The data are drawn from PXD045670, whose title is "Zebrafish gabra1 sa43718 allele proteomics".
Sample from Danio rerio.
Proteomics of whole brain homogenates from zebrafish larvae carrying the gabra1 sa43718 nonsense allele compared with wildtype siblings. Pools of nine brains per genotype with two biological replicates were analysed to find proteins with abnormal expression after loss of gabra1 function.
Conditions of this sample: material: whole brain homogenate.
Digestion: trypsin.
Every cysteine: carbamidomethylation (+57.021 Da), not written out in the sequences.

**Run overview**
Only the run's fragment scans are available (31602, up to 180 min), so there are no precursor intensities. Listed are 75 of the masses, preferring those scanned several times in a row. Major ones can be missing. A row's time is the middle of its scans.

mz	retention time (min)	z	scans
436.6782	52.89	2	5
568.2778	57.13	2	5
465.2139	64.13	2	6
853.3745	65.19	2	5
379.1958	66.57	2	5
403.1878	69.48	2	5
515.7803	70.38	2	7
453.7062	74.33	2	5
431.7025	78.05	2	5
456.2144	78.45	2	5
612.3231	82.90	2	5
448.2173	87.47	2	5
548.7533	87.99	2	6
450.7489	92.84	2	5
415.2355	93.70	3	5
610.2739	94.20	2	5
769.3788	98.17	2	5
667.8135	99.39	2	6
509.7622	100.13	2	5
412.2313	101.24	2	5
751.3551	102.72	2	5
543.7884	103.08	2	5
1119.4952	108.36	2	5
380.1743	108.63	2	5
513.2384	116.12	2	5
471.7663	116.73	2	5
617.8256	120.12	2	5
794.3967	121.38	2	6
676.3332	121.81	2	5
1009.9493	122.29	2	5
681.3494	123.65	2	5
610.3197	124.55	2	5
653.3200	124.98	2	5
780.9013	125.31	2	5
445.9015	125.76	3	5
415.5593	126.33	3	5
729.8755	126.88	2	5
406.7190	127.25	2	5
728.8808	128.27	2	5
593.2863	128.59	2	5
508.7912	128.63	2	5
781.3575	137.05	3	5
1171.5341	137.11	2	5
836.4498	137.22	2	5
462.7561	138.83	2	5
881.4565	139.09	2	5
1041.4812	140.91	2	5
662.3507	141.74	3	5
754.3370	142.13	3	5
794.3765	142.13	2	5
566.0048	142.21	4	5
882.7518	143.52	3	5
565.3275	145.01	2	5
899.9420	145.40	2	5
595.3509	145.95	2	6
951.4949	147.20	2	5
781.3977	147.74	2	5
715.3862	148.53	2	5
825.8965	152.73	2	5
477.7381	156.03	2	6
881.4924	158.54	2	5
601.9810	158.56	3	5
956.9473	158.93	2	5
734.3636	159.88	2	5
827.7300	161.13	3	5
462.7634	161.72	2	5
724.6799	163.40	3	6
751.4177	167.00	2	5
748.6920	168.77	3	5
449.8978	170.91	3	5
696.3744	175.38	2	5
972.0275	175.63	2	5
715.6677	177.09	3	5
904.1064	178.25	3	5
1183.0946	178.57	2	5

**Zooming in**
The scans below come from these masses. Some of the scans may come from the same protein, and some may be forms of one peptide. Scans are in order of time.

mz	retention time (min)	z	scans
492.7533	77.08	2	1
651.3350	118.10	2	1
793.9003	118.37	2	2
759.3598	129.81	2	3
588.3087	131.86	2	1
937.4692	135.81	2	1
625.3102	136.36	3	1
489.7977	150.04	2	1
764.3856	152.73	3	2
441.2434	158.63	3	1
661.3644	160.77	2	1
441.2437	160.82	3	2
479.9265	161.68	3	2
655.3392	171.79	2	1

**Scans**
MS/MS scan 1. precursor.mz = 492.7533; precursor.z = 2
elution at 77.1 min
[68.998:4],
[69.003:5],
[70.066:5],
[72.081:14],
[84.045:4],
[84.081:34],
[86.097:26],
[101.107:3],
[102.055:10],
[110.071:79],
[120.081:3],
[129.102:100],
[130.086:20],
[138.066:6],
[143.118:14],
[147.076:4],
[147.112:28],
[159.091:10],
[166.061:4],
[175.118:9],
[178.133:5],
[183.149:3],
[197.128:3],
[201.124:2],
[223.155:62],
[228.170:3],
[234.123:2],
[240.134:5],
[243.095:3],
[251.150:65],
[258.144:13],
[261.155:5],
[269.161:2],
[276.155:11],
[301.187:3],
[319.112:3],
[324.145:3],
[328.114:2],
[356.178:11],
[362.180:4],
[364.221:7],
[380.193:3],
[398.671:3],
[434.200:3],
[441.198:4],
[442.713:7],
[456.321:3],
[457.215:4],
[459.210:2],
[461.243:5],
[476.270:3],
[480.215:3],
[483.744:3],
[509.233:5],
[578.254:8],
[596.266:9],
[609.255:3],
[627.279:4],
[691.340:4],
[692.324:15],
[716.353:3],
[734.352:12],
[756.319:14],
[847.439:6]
Assigned peaks: 84.045 immonium E-H2O | 84.081 immonium K-NH3 | 86.097 immonium L/I | 101.107 immonium K | 102.055 immonium E | 110.071 immonium H | 129.102 y1-H2O | 130.086 y1-NH3 | 147.112 y1 | 201.124 int. SI | 223.155 a2 | 251.150 b2 | 258.144 y2-H2O | 276.155 y2 | 362.180 b3-H2O | 380.193 b3 | 459.210 int. IEES | 476.270 y4 | 483.744 parent-H2O^2+ | 509.233 b4 | 578.254 b5-H2O | 596.266 b5 | 691.340 b6-H2O | 734.352 y6 | 847.439 y7
Ranking:
  HIEESIEK (confidence 99%)
From: Glutamine synthetase (glulb, Q7ZVF2)

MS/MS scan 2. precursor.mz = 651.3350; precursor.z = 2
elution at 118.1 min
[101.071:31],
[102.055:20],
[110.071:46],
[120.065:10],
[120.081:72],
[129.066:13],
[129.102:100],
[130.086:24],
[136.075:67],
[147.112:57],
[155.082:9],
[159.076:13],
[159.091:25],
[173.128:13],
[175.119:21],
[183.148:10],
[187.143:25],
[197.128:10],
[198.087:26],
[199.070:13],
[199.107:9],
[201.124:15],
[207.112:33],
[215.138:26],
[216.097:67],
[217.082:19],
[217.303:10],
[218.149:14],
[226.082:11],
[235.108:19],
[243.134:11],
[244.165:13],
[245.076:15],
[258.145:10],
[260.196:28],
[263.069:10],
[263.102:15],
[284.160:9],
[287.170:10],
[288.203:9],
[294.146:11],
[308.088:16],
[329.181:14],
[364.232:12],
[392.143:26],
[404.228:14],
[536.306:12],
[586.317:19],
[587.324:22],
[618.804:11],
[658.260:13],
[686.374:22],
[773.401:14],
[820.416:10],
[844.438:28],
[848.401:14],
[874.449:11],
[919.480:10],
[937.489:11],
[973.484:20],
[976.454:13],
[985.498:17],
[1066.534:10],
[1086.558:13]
Assigned peaks: 101.071 a2 | 102.055 immonium E | 129.066 b2 | 129.102 y1-H2O | 130.086 y1-NH3 | 147.112 y1 | 198.087 b3-H2O | 201.124 y2-NH3 | 216.097 b3 | 218.149 y2 | 329.181 b4 | 844.438 y8 | 973.484 y9 | 1086.558 y10
Ranking:
  GASIETEIADPAK (confidence 99%)
From: SANT and BTB domain regulator of class switch recombination (sanbr, E7EXN1)

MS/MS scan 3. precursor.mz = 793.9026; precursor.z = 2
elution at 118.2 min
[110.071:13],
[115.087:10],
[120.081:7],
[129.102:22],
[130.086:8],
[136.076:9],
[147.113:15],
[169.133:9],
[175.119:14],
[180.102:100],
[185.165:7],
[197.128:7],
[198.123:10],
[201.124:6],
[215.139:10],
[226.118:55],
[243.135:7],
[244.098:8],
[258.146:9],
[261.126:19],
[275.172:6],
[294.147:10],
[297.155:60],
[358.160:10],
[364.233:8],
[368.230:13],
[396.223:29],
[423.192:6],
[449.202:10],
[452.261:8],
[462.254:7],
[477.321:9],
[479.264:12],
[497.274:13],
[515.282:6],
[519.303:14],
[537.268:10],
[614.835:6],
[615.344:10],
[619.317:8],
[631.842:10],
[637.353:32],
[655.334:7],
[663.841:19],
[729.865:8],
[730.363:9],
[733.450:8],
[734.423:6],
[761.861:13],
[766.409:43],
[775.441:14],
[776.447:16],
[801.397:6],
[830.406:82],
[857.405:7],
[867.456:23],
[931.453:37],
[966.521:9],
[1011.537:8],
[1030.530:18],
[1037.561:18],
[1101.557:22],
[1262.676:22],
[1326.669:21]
Assigned peaks: 129.102 y1-H2O | 130.086 y1-NH3 | 147.113 y1 | 197.128 b2-CH4SO | 261.126 b2 | 294.147 y2 | 297.155 int. PQA | 396.223 int. PQAV | 423.192 y3 | 497.274 int. PQAVT | 537.268 int. PGGPVE | 619.317 y5 | 631.842 y13-CH4SO^2+ | 663.841 y13^2+ | 766.409 y8-CH4SO | 830.406 y8 | 867.456 y9-CH4SO | 931.453 y9 | 966.521 y10-CH4SO | 1030.530 y10 | 1037.561 y11-CH4SO | 1101.557 y11 | 1262.676 y13-CH4SO | 1326.669 y13
Ranking:
  LM[+15.9949]PQAVTPGGPVEM[+15.9949]K (confidence 99%)
From: Mitochondrial glutamate carrier 1 (slc25a22a, A0AC58IWX0)

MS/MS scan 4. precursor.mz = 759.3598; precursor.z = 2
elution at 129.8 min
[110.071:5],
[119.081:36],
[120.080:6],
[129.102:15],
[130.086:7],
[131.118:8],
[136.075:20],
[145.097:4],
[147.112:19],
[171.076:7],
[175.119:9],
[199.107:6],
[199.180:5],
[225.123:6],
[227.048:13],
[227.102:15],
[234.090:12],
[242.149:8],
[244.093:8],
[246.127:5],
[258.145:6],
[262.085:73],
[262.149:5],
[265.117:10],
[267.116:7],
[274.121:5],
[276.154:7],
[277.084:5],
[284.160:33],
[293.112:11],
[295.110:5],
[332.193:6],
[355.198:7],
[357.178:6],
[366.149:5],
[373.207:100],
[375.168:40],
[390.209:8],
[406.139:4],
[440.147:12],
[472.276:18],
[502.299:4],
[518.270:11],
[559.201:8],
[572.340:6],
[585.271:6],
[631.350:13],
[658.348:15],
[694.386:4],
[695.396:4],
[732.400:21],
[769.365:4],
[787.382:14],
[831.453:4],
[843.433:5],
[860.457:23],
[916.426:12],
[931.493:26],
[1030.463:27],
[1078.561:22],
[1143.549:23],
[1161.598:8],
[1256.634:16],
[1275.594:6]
Assigned peaks: 129.102 y1-H2O | 130.086 y1-NH3 | 147.112 y1 | 199.107 int. PE-CO | 227.102 int. PE | 234.090 a2 | 244.093 int. NE | 246.127 int. CL-CO | 258.145 y2-H2O | 262.085 b2 | 274.121 int. CL | 276.154 y2 | 355.198 y3-H2O | 357.178 int. LNE | 373.207 y3 | 375.168 b3 | 472.276 y4 | 585.271 b5-NH3 | 769.365 y7-H2O | 787.382 y7 | 916.426 y8 | 1030.463 y9 | 1143.549 y10 | 1256.634 y11
Ranking:
  TCLLNEEGEVPEK (confidence 99%)
From: Glutamine synthetase (glulb, Q7ZVF2)
Further peaks fit a co-eluting peptide: YEM[+15.9949]FAQTLQQSR (2+, m/z 759.36): 175.119 y1 | 262.149 y2 | 293.112 b2 | 390.209 y3 | 440.147 b3 | 518.270 y4 | 631.350 y5 | 732.400 y6 | 860.457 y7 | 931.493 y8 | 1078.561 y9

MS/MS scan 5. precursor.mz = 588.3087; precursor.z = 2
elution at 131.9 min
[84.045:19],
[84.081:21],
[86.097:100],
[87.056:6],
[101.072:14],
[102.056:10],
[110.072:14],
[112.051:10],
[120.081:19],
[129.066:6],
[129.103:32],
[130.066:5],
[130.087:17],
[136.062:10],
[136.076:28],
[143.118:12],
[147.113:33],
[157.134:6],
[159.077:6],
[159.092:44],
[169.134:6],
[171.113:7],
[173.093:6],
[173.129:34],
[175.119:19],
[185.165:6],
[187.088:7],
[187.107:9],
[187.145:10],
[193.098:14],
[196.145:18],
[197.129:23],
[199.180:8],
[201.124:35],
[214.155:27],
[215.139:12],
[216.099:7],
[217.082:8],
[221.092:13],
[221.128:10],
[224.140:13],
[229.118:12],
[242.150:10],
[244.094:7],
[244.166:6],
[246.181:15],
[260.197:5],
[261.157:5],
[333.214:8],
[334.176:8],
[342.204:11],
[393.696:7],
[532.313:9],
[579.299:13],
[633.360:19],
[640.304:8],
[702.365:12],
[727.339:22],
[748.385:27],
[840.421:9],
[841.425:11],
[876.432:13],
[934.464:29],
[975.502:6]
Assigned peaks: 84.045 immonium Q-NH3 | 84.081 immonium K-NH3 | 86.097 immonium L/I | 101.072 a1 | 129.103 y1-H2O | 130.087 y1-NH3 | 147.113 y1 | 159.092 immonium W | 214.155 a2 | 224.140 b2-H2O | 242.150 b2 | 246.181 y2 | 333.214 y3 | 532.313 y5 | 579.299 parent-H2O^2+ | 633.360 y6 | 748.385 y7 | 934.464 y8
Ranking:
  QLWDTAQSVK (confidence 99%)
From: Glycogen [starch] synthase, liver isoform X1 (gys2, A0AC58J5J7)

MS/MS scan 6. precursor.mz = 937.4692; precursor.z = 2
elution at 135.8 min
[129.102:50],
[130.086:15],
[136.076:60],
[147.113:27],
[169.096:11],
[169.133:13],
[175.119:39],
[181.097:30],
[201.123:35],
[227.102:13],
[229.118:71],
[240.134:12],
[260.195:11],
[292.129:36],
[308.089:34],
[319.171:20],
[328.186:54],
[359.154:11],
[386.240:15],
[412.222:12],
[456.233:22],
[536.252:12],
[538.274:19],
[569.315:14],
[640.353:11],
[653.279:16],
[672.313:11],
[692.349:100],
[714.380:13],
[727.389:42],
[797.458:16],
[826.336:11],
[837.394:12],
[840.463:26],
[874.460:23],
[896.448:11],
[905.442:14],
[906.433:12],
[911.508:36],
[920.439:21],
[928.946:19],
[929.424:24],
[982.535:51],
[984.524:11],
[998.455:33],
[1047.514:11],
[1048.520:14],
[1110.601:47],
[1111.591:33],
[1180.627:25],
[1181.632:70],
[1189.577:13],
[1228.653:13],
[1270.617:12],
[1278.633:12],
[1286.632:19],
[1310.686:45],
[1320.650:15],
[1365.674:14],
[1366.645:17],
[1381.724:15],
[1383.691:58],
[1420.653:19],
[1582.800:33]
Assigned peaks: 136.076 immonium Y | 175.119 y1 | 292.129 b2 | 319.171 y3 | 456.233 y4 | 569.315 y5 | 640.353 y6 | 727.389 y7 | 840.463 y8 | 911.508 y9 | 928.946 parent-NH3^2+ | 982.535 y10 | 1110.601 y11 | 1181.632 y12 | 1310.686 y13 | 1381.724 y14 | 1582.800 y16
Ranking:
  YQSNAEAQAAISALHGSR (confidence 90%)
From: CUGBP Elav-like family member 3 (celf3, Q9IBD1)

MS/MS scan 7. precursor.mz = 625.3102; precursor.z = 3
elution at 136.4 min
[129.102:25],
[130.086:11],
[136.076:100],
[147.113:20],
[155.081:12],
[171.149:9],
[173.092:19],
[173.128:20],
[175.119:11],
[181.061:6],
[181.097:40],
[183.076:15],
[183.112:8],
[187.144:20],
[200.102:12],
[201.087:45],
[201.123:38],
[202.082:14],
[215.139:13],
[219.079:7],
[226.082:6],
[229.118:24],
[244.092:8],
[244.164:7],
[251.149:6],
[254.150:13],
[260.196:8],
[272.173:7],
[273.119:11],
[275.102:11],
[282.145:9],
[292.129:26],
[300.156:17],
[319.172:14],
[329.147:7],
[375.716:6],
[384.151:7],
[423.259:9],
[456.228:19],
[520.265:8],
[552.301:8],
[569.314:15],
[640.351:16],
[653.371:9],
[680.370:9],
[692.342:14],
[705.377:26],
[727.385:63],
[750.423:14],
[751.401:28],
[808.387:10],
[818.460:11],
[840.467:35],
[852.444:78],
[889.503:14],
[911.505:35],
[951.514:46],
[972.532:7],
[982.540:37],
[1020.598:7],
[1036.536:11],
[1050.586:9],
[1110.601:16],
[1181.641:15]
The same neutral mass as scan 6, at another charge. Shared peaks include scan 6's y5, y6, y7, y8, y9, y10, y11 and y12.
Assigned peaks: 136.076 immonium Y | 175.119 y1 | 273.119 int. SNA | 275.102 b2-NH3 | 292.129 b2 | 319.172 y3 | 329.147 int. EAQ | 456.228 y4 | 569.314 y5 | 640.351 y6 | 727.385 y7 | 840.467 y8 | 911.505 y9 | 982.540 y10 | 1110.601 y11 | 1181.641 y12
Ranking:
  YQSNAEAQAAISALHGSR (confidence 99%)
From: CUGBP Elav-like family member 3 (celf3, Q9IBD1)
Further peaks fit a co-eluting peptide: EAVVTAQEYLK (2+, m/z 625.84): 147.113 y1 | 201.087 b2 | 260.196 y2 | 300.156 b3 | 423.259 y3 | 552.301 y4 | 751.401 y6 | 852.444 y7 | 951.514 y8 | 1050.586 y9

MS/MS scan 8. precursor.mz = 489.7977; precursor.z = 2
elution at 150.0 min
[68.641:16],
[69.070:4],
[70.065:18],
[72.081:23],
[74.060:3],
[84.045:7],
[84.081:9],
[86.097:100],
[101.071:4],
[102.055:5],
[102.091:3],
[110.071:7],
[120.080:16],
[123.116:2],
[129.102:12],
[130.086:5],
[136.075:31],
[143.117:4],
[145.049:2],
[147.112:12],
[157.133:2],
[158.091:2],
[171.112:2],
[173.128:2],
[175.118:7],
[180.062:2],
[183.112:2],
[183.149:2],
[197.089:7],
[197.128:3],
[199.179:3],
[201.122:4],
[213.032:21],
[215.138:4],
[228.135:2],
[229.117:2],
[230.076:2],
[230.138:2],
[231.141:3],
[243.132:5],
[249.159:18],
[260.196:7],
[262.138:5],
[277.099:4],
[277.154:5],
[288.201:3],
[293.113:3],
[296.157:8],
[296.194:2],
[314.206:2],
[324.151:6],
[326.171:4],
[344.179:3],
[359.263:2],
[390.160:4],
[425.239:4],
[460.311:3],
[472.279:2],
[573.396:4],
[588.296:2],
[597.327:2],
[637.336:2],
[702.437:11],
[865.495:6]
Assigned peaks: 72.081 immonium V | 74.060 immonium T | 84.045 immonium E-H2O | 84.081 immonium K-NH3 | 86.097 immonium L/I | 102.055 immonium E | 129.102 y1-H2O | 130.086 y1-NH3 | 136.075 immonium Y | 147.112 y1 | 173.128 int. TV-CO | 183.112 int. TV-H2O | 197.128 int. LT-H2O | 201.122 int. TV | 215.138 int. LT | 243.132 int. EL | 249.159 a2 | 260.196 y2 | 277.154 b2 | 293.113 int. YE | 296.194 int. LTV-H2O | 314.206 int. LTV | 326.171 int. ELT-H2O | 344.179 int. ELT | 359.263 y3 | 460.311 y4 | 573.396 y5 | 702.437 y6 | 865.495 y7
Ranking:
  IYELTVIK (confidence 95%)
From: CUGBP Elav-like family member 3 (celf3, Q9IBD1) (or a close relative)

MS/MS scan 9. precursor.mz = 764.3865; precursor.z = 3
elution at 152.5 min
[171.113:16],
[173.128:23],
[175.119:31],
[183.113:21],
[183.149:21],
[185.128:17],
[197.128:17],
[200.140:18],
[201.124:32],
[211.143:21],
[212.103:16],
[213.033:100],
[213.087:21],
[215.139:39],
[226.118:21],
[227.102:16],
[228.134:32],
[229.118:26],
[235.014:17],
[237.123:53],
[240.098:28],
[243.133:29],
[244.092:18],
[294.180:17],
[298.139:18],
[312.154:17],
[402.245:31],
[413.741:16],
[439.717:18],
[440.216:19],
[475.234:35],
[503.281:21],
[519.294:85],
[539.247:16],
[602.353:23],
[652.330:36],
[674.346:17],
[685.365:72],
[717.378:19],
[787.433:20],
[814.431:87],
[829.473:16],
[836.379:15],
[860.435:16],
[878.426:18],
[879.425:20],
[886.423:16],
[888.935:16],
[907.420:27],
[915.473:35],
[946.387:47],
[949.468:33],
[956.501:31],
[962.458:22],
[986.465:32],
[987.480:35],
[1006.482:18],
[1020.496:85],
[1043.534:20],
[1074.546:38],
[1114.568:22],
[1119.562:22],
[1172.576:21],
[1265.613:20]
Assigned peaks: 183.149 a2 | 211.143 b2 | 298.139 int. PEA | 312.154 int. PDV | 503.281 y4 | 539.247 int. PPETN | 602.353 y5 | 652.330 b6 | 717.378 y6 | 814.431 y7 | 878.426 b8 | 879.425 b8 M+1 | 915.473 y8 | 949.468 b9 | 1020.496 b10 | 1043.534 y9 | 1119.562 b11 | 1172.576 y10
Ranking:
  IPPETNPEAAVEQTPDVNLEK (confidence 99%)
From: Complement factor I (cfi, A0AC58IMY0)

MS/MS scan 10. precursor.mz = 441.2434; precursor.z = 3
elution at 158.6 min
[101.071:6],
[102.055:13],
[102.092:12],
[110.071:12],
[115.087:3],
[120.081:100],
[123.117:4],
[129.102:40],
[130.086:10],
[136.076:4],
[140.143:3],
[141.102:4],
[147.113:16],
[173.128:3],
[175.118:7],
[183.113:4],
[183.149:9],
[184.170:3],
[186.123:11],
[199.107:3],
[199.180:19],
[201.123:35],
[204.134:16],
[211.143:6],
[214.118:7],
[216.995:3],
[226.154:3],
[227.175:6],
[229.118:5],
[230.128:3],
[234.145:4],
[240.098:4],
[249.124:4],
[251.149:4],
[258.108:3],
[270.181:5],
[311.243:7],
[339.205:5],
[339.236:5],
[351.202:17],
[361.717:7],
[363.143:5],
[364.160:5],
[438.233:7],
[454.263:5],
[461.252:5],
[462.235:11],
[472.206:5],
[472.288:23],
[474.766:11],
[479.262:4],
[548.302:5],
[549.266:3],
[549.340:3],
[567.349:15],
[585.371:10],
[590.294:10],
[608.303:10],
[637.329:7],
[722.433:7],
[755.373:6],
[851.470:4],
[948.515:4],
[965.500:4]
Assigned peaks: 101.071 immonium Q | 102.055 immonium E | 120.081 immonium F | 129.102 y1-H2O | 130.086 y1-NH3 | 147.113 y1 | 183.149 int. PI-CO | 186.123 y2-H2O | 201.123 a2 | 204.134 y2 | 211.143 int. PI | 226.154 int. KP | 229.118 b2 | 240.098 int. EQ-H2O | 258.108 int. EQ | 339.205 b3-H2O | 339.236 int. LKP | 351.202 y3 | 454.263 b4 | 461.252 y4-H2O | 462.235 y4-NH3 | 479.262 y4 | 549.340 b5-H2O | 567.349 b5 | 590.294 y5-H2O | 608.303 y5 | 755.373 y6 | 965.500 y8
Ranking:
  DLKPIFEQFGK (confidence 65%)
  DLKPLFEQFGK (confidence 30%)
Leucine and isoleucine cannot be told apart here.
From: CUGBP Elav-like family member 3 (celf3, Q9IBD1)

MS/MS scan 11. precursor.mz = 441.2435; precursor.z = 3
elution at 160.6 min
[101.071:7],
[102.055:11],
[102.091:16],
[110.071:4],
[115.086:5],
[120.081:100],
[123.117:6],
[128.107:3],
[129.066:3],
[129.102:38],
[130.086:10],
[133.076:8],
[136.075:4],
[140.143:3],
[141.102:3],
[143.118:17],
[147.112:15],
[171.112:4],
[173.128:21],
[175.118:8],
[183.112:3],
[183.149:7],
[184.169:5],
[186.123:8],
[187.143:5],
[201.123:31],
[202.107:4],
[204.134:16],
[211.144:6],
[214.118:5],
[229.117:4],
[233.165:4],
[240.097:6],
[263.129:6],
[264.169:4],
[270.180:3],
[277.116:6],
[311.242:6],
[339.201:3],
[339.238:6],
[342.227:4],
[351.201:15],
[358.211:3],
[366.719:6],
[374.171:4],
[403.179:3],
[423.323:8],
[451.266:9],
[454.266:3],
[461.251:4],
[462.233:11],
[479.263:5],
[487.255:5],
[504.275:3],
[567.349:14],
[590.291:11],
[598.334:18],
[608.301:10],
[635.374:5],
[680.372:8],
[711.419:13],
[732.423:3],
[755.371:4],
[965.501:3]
Assigned peaks: 101.071 immonium Q | 102.055 immonium E | 120.081 immonium F | 129.102 y1-H2O | 130.086 y1-NH3 | 147.112 y1 | 183.149 int. PI-CO | 186.123 y2-H2O | 201.123 a2 | 204.134 y2 | 211.144 int. PI | 229.117 b2 | 277.116 int. FE | 339.201 b3-H2O | 339.238 int. LKP | 351.201 y3 | 358.211 int. PIF | 454.266 b4 | 461.251 y4-H2O | 462.233 y4-NH3 | 479.263 y4 | 487.255 int. PIFE | 567.349 b5 | 590.291 y5-H2O | 608.301 y5 | 755.371 y6 | 965.501 y8
Ranking:
  DLKPIFEQFGK (confidence 65%)
  DLKPLFEQFGK (confidence 30%)
Leucine and isoleucine cannot be told apart here.
From: CUGBP Elav-like family member 3 (celf3, Q9IBD1)

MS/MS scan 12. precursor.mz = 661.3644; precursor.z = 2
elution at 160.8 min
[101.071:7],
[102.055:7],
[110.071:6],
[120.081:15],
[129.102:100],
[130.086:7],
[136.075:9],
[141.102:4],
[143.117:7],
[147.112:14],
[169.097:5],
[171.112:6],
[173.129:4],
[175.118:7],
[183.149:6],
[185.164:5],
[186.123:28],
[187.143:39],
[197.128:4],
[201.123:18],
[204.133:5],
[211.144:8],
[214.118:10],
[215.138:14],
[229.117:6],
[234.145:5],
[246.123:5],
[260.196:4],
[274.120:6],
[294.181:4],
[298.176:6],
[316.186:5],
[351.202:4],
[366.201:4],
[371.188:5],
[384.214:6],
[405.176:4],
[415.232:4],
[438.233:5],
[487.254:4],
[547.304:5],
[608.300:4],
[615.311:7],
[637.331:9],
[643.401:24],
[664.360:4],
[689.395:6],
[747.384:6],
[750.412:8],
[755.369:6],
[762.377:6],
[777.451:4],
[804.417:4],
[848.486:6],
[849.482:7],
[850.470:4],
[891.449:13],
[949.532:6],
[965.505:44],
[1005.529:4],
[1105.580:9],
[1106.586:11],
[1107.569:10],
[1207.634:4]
Assigned peaks: 101.071 immonium Q | 102.055 immonium E | 120.081 immonium F | 129.102 y1-H2O | 130.086 y1-NH3 | 147.112 y1 | 186.123 y2-H2O | 201.123 a2 | 204.133 y2 | 229.117 b2 | 351.202 y3 | 405.176 int. FEQ | 487.254 int. PIFE | 547.304 y9^2+ | 608.300 y5 | 615.311 int. PIFEQ | 755.369 y6 | 762.377 int. PIFEQF | 965.505 y8
Ranking:
  DLKPIFEQFGK (confidence 65%)
  DLKPLFEQFGK (confidence 30%)
Leucine and isoleucine cannot be told apart here.
From: CUGBP Elav-like family member 3 (celf3, Q9IBD1)

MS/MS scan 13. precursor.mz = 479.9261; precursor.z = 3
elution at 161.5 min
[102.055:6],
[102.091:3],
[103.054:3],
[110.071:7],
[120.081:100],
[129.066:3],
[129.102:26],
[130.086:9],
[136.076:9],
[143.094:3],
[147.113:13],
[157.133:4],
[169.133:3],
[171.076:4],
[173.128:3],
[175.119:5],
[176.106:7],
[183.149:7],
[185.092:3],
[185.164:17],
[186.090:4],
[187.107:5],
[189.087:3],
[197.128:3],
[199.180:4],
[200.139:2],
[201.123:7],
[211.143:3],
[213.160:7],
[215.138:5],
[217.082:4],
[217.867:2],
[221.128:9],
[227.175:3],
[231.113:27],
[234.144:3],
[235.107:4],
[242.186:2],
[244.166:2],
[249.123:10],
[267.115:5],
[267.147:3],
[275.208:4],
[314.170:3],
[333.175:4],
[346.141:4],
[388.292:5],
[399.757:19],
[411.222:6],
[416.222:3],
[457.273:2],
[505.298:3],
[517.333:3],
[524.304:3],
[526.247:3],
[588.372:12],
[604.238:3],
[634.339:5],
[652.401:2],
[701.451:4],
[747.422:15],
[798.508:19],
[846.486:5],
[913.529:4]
Assigned peaks: 102.055 a1 | 120.081 immonium F | 129.102 y1-H2O | 130.086 y1-NH3 | 147.113 y1 | 183.149 int. PL-CO | 189.087 int. TD-CO | 211.143 int. PL | 217.082 int. TD | 242.186 int. IK | 249.123 a2 | 275.208 y2 | 314.170 int. LAE | 388.292 y3 | 399.757 y7^2+ | 411.222 int. PLAE | 457.273 y8^2+ | 517.333 y4 | 524.304 int. PLAEI | 588.372 y5 | 652.401 int. PLAEIK | 701.451 y6 | 798.508 y7 | 913.529 y8
Ranking:
  EFFTDPLAEIKK (confidence 99%)
From: Complement factor I (cfi, A0AC58IMY0)

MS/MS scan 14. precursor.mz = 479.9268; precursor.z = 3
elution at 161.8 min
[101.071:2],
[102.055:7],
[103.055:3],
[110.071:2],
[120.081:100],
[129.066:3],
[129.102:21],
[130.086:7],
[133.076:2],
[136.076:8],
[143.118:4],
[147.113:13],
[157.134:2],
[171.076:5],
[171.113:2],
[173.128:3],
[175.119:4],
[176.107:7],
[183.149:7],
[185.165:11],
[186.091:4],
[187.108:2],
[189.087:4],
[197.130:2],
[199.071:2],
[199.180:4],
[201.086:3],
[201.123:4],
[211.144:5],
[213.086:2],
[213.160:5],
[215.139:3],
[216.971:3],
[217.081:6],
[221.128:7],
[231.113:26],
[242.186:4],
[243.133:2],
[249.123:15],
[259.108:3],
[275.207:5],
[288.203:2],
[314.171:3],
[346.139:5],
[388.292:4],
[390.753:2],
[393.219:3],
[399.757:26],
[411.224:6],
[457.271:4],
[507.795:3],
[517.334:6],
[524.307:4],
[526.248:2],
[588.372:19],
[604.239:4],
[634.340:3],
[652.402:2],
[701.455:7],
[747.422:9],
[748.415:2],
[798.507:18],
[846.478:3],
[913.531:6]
Same precursor as scan 13 and at about the same time. Shared peaks include that scan's y3, y4, y5, y6, y7, y7^2+, y8 and y8^2+.
Assigned peaks: 102.055 a1 | 120.081 immonium F | 129.102 y1-H2O | 130.086 y1-NH3 | 147.113 y1 | 183.149 int. PL-CO | 189.087 int. TD-CO | 199.071 int. TD-H2O | 201.086 int. AE | 211.144 int. PL | 213.086 int. DP | 215.139 int. EI-CO | 217.081 int. TD | 242.186 int. IK | 243.133 int. EI | 249.123 a2 | 259.108 b2-H2O | 275.207 y2 | 314.171 int. LAE | 388.292 y3 | 390.753 y7-H2O^2+ | 399.757 y7^2+ | 411.224 int. PLAE | 457.271 y8^2+ | 507.795 y9^2+ | 517.334 y4 | 524.307 int. PLAEI | 588.372 y5 | 652.402 int. PLAEIK | 701.455 y6 | 798.507 y7 | 913.531 y8
Ranking:
  EFFTDPLAEIKK (confidence 99%)
From: Complement factor I (cfi, A0AC58IMY0)

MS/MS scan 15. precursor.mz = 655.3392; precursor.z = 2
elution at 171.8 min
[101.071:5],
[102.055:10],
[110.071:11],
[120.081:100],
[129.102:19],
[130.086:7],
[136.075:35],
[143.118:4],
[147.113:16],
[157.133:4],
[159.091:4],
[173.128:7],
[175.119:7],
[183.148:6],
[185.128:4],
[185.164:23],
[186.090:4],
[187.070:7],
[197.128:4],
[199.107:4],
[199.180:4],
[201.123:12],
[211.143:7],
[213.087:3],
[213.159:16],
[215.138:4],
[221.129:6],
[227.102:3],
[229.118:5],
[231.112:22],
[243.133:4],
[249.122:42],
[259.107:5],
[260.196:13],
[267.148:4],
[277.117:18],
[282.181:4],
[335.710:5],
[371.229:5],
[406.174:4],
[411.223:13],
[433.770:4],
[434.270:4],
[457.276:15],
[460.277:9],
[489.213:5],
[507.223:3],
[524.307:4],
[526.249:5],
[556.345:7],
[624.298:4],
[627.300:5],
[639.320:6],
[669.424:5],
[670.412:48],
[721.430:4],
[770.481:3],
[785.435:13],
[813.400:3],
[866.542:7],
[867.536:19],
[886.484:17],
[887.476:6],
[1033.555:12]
Relative to scan 13, the neutral mass is about 128.09 Da lighter. The peaks in common include that scan's y1. Shifted by that mass, divided by the ion's charge: scan 13's y3 to 260.196 (y2 here), y5 to 460.277 (y4 here), y7 to 670.412 (y6 here), y7^2+ to 335.710 (y6^2+ here), y8 to 785.435 (y7 here).
Assigned peaks: 102.055 a1 | 120.081 immonium F | 129.102 y1-H2O | 130.086 y1-NH3 | 147.113 y1 | 157.133 int. LA-CO | 183.148 int. PL-CO | 185.128 int. LA | 211.143 int. PL | 213.087 int. DP | 215.138 int. EI-CO | 243.133 int. EI | 249.122 a2 | 259.107 b2-H2O | 260.196 y2 | 277.117 b2 | 282.181 int. PLA | 335.710 y6^2+ | 371.229 y3-H2O | 406.174 b3-H2O | 411.223 int. PLAE | 460.277 y4 | 507.223 b4-H2O | 524.307 int. PLAEI | 670.412 y6 | 785.435 y7 | 886.484 y8 | 1033.555 y9
Ranking:
  EFFTDPLAEIK (confidence 99%)
From: Complement factor I (cfi, A0AC58IMY0)

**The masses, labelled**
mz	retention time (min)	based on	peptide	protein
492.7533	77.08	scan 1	HIEESIEK	glulb
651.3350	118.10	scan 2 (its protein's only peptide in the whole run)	GASIETEIADPAK	sanbr (rests on one peptide)
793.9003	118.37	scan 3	LM[+15.9949]PQAVTPGGPVEM[+15.9949]K	slc25a22a
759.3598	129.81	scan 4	TCLLNEEGEVPEK	glulb
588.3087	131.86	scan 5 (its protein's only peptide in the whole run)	QLWDTAQSVK	gys2 (rests on one peptide)
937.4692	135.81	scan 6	YQSNAEAQAAISALHGSR	celf3
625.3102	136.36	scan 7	YQSNAEAQAAISALHGSR	celf3
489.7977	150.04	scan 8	IYELTVIK	celf3 (or a close relative)
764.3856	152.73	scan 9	IPPETNPEAAVEQTPDVNLEK	cfi
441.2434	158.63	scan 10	DLKPIFEQFGK (I or L uncertain)	celf3
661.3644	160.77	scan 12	DLKPIFEQFGK (I or L uncertain)	celf3
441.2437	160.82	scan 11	DLKPIFEQFGK (I or L uncertain)	celf3
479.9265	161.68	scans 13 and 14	EFFTDPLAEIKK	cfi
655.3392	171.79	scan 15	EFFTDPLAEIK	cfi

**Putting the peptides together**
- Scans 1 and 4: 2 peptides of Glutamine synthetase (glulb, Q7ZVF2). These scans cover residues 269-276 and 358-370 of its 372 residues.
- Scans 6, 7, 8, 10, 11 and 12: 3 peptides of CUGBP Elav-like family member 3 (celf3, Q9IBD1). These scans cover residues 22-40 and 141-158 of its 452 residues. 1 of the peptides could also come from a close relative.
- Scans 9, 13, 14 and 15: 3 peptides of Complement factor I (cfi, A0AC58IMY0). These scans cover residues 37-57 and 426-437 of its 714 residues.